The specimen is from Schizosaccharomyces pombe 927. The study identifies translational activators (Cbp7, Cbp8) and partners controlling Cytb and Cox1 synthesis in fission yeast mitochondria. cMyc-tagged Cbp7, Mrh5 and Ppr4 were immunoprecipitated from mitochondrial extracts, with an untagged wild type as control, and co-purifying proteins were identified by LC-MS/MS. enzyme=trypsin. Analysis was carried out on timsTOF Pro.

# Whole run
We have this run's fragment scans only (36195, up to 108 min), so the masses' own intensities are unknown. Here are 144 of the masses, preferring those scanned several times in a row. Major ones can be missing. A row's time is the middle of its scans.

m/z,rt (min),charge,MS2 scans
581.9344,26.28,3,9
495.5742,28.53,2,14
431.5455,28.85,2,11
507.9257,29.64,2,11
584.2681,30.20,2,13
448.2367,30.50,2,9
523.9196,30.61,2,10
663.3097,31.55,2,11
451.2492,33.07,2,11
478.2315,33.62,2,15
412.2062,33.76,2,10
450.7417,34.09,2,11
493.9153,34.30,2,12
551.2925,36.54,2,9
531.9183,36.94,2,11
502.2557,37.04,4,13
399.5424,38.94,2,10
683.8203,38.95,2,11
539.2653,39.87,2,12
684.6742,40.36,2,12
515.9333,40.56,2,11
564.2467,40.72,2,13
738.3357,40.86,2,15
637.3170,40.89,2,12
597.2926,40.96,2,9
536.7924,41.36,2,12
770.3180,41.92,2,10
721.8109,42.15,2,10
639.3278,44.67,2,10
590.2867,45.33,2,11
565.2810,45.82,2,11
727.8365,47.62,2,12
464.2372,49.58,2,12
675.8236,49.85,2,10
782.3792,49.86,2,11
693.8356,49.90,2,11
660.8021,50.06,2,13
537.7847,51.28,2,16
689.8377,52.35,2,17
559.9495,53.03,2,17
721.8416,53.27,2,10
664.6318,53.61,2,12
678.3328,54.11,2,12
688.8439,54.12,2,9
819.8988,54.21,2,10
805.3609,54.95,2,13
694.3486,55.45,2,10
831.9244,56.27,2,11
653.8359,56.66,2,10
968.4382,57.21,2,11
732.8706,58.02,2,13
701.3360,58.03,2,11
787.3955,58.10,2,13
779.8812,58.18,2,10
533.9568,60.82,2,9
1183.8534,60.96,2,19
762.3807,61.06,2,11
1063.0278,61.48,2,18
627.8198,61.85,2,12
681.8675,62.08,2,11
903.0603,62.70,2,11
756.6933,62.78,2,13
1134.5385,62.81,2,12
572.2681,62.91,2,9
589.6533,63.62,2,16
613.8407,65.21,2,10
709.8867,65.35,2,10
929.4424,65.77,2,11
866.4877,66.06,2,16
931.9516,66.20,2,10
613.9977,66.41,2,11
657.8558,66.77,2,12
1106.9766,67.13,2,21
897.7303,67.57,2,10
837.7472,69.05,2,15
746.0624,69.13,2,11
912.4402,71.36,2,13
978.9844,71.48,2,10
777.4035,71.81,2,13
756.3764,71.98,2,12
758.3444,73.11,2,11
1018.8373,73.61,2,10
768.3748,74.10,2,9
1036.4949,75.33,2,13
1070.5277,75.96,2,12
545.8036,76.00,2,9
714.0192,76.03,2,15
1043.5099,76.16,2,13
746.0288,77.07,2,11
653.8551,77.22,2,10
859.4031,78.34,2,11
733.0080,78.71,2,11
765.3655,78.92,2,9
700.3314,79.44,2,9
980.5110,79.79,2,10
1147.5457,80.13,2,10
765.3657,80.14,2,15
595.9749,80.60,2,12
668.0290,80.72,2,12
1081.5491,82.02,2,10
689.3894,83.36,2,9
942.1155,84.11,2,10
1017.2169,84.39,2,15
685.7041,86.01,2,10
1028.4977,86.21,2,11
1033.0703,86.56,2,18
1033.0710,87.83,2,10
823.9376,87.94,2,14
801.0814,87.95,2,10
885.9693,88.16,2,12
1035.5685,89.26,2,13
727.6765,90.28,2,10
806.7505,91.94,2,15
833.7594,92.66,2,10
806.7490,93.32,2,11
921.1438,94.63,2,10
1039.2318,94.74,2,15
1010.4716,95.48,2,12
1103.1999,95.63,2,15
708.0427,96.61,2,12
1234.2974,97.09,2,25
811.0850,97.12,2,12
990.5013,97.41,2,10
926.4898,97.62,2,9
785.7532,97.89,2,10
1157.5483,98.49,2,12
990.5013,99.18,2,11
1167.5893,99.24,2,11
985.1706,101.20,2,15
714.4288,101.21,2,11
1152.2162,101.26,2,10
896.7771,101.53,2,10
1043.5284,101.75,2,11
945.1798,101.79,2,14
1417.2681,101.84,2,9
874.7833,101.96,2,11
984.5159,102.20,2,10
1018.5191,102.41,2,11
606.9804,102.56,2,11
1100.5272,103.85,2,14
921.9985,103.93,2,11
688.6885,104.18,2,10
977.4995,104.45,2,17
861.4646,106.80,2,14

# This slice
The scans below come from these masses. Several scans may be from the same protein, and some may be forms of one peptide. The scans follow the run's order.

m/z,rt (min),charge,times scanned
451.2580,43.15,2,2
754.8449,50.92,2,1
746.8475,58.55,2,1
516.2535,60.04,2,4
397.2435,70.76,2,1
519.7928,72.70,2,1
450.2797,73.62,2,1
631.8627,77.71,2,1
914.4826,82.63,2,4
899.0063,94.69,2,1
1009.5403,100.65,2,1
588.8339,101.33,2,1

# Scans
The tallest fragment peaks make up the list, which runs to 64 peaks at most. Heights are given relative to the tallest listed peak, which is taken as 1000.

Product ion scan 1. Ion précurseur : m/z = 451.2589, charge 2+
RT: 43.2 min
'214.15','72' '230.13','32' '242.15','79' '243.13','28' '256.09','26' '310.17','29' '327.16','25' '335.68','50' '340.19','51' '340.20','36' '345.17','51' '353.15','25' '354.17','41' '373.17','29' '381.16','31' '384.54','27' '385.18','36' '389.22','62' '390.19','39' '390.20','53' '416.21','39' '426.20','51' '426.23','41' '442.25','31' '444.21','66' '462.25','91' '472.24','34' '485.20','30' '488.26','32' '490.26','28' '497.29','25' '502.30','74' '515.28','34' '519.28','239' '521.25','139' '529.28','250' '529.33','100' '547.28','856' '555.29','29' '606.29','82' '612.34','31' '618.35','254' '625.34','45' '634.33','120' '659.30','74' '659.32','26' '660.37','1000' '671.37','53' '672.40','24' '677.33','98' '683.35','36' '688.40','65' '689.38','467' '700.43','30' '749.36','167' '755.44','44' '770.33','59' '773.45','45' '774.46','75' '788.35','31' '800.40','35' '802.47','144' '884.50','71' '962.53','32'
Fragment matches: 214.15 a2 | 242.15 b2 | 373.17 int(GTVD) | 389.22 y3 | 442.25 prec-H2O²⁺ | 490.26 y4 | 529.28 y5-H2O | 547.28 y5 | 660.37 y6 | 755.44 y7-H2O | 773.45 y7
ID: QILGTVDR
Certainty: 99%
Competing matches: -

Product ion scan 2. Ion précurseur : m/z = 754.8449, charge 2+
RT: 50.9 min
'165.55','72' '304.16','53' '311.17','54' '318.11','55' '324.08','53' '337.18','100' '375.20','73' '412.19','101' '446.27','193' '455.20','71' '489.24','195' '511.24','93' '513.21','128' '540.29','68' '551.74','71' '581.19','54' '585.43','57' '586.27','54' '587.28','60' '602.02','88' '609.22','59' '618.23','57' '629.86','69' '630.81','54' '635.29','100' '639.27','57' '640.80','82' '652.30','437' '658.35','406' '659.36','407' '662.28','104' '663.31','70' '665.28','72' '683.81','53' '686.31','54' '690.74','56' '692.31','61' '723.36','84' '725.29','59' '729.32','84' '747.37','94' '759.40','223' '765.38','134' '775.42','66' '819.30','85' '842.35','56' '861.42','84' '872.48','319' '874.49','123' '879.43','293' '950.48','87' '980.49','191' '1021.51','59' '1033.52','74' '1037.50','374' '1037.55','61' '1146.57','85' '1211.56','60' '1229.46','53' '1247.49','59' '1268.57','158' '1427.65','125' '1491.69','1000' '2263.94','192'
Fragment matches: 446.27 y4 | 658.35 y6 | 759.40 y7 | 872.48 y8 | 1146.57 y10
ID: TNM(ox)NC(cam)LTPDASLR
Certainty: 90%
Competing matches: -

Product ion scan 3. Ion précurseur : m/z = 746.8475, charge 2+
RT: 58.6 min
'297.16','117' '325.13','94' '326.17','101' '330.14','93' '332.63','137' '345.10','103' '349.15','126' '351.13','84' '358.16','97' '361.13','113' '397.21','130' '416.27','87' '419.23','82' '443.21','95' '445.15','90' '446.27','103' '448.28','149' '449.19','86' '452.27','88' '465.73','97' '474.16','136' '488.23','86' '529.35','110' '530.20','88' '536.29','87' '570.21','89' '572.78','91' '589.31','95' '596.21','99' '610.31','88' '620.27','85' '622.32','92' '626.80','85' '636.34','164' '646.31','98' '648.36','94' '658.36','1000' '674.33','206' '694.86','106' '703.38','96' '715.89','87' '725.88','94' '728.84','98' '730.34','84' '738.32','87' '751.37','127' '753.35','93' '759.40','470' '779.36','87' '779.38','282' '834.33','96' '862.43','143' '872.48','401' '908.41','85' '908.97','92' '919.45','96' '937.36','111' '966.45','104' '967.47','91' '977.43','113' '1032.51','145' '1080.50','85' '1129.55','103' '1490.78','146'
Compared with scan 2, the neutral mass is about 15.99 Da lighter. The peaks in common include scan 2's y4, y6, y7 and y8.
Fragment matches: 446.27 y4 | 658.36 y6 | 738.32 prec-NH3²⁺ | 759.40 y7 | 872.48 y8 | 1032.51 y9 | 1129.55 y10-NH3
ID: TNMNC(cam)LTPDASLR
Certainty: 90%
Competing matches: -

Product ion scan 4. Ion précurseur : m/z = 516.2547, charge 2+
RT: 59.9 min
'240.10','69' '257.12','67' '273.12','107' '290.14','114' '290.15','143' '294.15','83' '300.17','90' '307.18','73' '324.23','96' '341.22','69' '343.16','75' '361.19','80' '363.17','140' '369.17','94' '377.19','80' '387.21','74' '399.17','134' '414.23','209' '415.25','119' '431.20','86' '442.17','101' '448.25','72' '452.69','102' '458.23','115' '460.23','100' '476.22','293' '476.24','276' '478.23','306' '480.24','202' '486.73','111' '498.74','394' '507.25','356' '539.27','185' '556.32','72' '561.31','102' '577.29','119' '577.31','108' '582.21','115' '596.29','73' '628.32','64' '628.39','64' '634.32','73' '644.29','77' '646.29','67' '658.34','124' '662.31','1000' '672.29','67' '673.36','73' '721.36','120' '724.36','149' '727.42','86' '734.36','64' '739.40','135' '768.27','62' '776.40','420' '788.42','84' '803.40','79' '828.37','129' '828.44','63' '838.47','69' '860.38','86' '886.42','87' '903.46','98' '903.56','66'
Fragment matches: 240.10 b2-NH3 | 257.12 b2 | 273.12 y2-NH3 | 476.22 y3 | 507.25 prec-H2O²⁺ | 539.27 b4-NH3 | 644.29 y4-H2O | 662.31 y4 | 724.36 b5-H2O | 886.42 y6-NH3 | 903.46 y6
ID: QQIWWDR
Certainty: 95%
Competing matches: -

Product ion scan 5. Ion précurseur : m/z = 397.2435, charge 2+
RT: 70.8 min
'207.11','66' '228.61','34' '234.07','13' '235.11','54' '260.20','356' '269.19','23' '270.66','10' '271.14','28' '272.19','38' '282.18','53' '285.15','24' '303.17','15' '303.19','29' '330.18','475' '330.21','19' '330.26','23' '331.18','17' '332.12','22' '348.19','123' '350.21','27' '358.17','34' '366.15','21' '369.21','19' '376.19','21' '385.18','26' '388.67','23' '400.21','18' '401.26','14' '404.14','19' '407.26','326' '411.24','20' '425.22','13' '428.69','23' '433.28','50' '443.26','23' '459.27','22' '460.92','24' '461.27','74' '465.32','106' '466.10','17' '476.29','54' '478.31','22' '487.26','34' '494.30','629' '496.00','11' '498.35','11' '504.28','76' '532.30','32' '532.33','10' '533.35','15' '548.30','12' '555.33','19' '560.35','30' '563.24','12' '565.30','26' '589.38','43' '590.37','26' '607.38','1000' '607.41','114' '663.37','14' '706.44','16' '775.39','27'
Fragment matches: 207.11 int(SF-CO) | 235.11 int(SF) | 260.20 y2 | 272.19 a3 | 282.18 b3-H2O | 330.18 int(LSF-H2O) | 348.19 int(LSF) | 369.21 b4-H2O | 407.26 y3 | 461.27 int(LSFL) | 476.29 y4-H2O | 494.30 y4 | 607.38 y5
ID: SVLSFLK
Certainty: 50%
Competing matches: SVLSFIK, probability 50%
Leucine and isoleucine cannot be told apart here.

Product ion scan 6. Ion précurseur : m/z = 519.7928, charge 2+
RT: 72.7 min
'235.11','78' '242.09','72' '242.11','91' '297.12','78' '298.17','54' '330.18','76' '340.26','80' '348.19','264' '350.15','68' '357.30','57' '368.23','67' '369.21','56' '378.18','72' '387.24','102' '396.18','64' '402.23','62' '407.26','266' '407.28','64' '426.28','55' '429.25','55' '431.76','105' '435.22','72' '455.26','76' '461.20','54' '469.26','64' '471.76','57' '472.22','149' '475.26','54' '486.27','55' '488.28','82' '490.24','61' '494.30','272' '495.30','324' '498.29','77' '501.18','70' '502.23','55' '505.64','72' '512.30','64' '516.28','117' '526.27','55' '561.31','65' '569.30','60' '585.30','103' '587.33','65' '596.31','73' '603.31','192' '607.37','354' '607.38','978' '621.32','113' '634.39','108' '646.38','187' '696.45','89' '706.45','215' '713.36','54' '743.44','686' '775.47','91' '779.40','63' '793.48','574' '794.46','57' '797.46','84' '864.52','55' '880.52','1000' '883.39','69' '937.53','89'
Fragment matches: 348.19 int(LSF) | 407.26 y3 | 431.76 y8-H2O²⁺ | 494.30 y4 | 607.38 y5 | 706.45 y6 | 775.47 y7-H2O | 779.40 b8 | 793.48 y7 | 880.52 y8
ID: SASSVLSFIK
Certainty: 99%
Competing matches: -

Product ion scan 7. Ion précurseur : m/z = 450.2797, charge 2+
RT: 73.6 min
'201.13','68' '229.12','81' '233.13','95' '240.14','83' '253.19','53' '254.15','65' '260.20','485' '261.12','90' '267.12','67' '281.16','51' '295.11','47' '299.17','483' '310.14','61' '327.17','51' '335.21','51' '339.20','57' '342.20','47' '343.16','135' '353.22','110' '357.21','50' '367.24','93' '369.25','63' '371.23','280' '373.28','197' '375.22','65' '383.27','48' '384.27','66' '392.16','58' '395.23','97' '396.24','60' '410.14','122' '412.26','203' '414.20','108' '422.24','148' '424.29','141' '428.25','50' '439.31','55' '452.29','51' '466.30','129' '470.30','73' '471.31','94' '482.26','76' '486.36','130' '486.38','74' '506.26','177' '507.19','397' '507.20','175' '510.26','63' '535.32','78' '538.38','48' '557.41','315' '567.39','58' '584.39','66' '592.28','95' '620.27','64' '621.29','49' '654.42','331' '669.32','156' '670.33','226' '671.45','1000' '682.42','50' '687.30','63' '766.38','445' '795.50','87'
Fragment matches: 201.13 a2 | 229.12 b2 | 260.20 y2 | 299.17 int(LNA) | 343.16 b3 | 373.28 y3 | 412.26 int(LNAL) | 414.20 b4 | 486.36 y4 | 510.26 b5-NH3 | 557.41 y5 | 654.42 y6-NH3 | 671.45 y6
ID: DLNALILK
Certainty: 99%
Competing matches: -

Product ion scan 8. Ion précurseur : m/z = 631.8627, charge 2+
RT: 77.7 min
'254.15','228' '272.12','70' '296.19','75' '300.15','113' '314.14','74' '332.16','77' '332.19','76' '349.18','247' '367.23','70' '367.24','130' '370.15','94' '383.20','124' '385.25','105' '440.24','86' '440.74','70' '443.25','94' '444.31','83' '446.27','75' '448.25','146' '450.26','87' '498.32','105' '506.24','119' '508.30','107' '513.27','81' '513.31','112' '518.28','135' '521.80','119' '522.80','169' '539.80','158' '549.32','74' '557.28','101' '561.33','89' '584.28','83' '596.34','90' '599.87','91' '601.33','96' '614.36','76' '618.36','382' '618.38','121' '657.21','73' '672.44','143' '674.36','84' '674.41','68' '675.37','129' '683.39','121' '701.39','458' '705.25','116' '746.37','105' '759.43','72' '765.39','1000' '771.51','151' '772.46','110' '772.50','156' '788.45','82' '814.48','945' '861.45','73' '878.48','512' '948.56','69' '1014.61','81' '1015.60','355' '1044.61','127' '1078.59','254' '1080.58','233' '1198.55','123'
Fragment matches: 254.15 b3-H2O | 332.16 y3-NH3 | 349.18 y3 | 367.23 b4-H2O | 383.20 y7²⁺ | 448.25 y4 | 498.32 b5 | 539.80 y10²⁺ | 561.33 y5 | 596.34 y11²⁺ | 601.33 y6-NH3 | 618.36 y6 | 701.39 y7-CH4SO | 765.39 y7 | 814.48 y8-CH4SO | 861.45 y8-NH3 | 878.48 y8 | 1078.59 y10
ID: AISIIM(ox)GLVSSR
Certainty: 99%
Competing matches: -

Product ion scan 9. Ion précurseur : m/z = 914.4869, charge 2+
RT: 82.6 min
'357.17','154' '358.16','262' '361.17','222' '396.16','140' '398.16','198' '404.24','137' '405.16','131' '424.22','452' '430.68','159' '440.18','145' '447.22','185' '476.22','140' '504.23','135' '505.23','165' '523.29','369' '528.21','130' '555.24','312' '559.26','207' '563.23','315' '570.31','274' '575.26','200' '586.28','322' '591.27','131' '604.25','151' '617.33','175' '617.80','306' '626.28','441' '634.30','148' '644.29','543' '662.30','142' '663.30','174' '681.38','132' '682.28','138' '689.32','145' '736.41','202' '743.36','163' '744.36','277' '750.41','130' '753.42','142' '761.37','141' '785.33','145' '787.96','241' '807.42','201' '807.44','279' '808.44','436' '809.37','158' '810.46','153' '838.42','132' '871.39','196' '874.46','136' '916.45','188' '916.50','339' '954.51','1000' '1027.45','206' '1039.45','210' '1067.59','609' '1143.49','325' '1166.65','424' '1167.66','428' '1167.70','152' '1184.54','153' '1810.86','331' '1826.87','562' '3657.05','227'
Fragment matches: 357.17 b4-H2O | 424.22 y4 | 504.23 b5 | 523.29 y5 | 591.27 b6 | 634.30 a7 | 644.29 b7-H2O | 662.30 b7 | 743.36 b8-H2O | 750.41 y7 | 761.37 b8 | 807.44 y8 | 874.46 b9 | 954.51 y9 | 1067.59 y10 | 1166.65 y11
ID: VSSTESAVIFGNIVYGGK
Certainty: 90%
Competing matches: -

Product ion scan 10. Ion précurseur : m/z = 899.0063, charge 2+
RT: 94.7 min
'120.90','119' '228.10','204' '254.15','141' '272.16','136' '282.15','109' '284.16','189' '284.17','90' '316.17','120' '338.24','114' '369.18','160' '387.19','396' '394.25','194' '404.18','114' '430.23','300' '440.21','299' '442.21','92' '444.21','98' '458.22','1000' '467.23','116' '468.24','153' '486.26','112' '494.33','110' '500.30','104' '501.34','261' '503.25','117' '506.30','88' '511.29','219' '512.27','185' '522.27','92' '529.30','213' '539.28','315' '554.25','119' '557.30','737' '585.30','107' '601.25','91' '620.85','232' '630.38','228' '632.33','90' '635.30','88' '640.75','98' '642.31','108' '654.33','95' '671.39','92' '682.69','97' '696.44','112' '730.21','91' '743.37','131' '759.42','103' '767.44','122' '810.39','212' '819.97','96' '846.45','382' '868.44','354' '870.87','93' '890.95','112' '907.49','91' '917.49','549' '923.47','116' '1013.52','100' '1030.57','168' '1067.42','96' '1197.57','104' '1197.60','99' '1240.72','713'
Fragment matches: 254.15 b3-H2O | 272.16 b3 | 430.23 a5 | 440.21 b5-H2O | 458.22 b5 | 501.34 y4 | 529.30 a6 | 539.28 b6-H2O | 557.30 b6 | 620.85 y11²⁺ | 630.38 y5 | 759.42 y6 | 767.44 b8 | 819.97 y15²⁺ | 846.45 y7 | 917.49 y8 | 1030.57 y9 | 1240.72 y11
ID: ASLGEVPILASEEQLLK
Certainty: 99%
Competing matches: -

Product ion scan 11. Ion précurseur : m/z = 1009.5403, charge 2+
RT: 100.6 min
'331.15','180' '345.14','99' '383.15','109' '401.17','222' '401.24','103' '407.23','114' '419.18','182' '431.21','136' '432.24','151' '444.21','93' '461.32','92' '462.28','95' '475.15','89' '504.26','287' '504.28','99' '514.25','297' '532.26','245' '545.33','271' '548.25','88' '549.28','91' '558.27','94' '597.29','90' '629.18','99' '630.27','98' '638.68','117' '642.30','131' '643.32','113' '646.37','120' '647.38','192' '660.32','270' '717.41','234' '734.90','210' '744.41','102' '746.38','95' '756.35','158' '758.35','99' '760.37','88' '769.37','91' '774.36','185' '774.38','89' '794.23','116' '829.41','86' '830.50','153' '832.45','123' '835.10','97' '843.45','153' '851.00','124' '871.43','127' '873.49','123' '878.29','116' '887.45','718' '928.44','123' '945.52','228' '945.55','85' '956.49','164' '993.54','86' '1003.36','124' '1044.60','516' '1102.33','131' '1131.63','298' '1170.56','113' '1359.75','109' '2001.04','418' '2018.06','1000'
Fragment matches: 401.17 b4-H2O | 419.18 b4 | 432.24 y4 | 504.26 a5 | 514.25 b5-H2O | 532.26 b5 | 545.33 y5 | 642.30 b6-H2O | 646.37 y6 | 660.32 b6 | 717.41 y7 | 734.90 y14-H2O²⁺ | 756.35 b7-H2O | 774.36 b7 | 830.50 y8 | 887.45 b8 | 945.52 y9 | 1044.60 y10 | 1131.63 y11 | 1170.56 b11-H2O | 2018.06 prec
ID: TDTTLQNLSVDLATLGDLK
Certainty: 99%
Competing matches: -

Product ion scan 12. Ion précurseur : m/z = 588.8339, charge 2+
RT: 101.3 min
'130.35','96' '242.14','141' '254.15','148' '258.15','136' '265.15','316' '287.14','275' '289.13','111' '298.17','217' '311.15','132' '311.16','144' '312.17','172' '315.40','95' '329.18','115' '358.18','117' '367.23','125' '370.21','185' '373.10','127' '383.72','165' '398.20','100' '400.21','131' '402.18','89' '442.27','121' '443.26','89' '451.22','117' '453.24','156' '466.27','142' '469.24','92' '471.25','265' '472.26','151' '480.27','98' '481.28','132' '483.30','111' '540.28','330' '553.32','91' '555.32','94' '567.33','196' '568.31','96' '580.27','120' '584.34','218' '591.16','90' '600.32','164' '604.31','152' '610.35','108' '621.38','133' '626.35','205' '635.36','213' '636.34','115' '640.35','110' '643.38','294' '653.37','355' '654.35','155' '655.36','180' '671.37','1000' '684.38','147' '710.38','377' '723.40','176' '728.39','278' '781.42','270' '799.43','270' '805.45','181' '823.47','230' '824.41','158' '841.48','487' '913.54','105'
Fragment matches: 258.15 int(SLG) | 265.15 y2 | 287.14 b3 | 329.18 int(SLGA) | 370.21 int(QGIA) | 443.26 a5 | 453.24 b5-H2O | 471.25 b5 | 584.34 b6 | 643.38 a7 | 653.37 b7-H2O | 654.35 b7-NH3 | 671.37 b7 | 823.47 b9-H2O | 841.48 b9
ID: TQGIALSLGAFV
Certainty: 98%
Competing matches: -

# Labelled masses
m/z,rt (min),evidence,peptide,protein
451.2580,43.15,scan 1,QILGTVDR,spp27
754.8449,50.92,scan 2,TNM(ox)NC(cam)LTPDASLR,sec26
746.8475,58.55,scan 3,TNMNC(cam)LTPDASLR,sec26
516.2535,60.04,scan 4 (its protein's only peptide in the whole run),QQIWWDR,stm1 (rests on one peptide)
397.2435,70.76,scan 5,SVLSFLK (I or L uncertain),sec26 (or a close relative)
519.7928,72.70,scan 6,SASSVLSFIK,sec26
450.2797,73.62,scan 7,DLNALILK,spp27
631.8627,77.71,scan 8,AISIIM(ox)GLVSSR,sec26
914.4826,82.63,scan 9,VSSTESAVIFGNIVYGGK,sec26
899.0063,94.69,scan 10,ASLGEVPILASEEQLLK,sec26
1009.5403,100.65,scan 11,TDTTLQNLSVDLATLGDLK,sec26
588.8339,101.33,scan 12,TQGIALSLGAFV,sec26

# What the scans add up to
- Scans 1 and 7: 2 peptides of Upstream activation factor subunit spp27 (spp27, O74503). These scans cover residues 10-17 and 43-50 of its 233 residues.
- Scans 2, 3, 5, 6, 8, 9, 10, 11 and 12: 8 peptides of Coatomer subunit beta (sec26, Q9UUF7). These scans cover residues 334-345, 408-417, 473-489, 749-767, 791-808, 873-885 and 929-940 of its 940 residues. 1 of the peptides could also come from a close relative.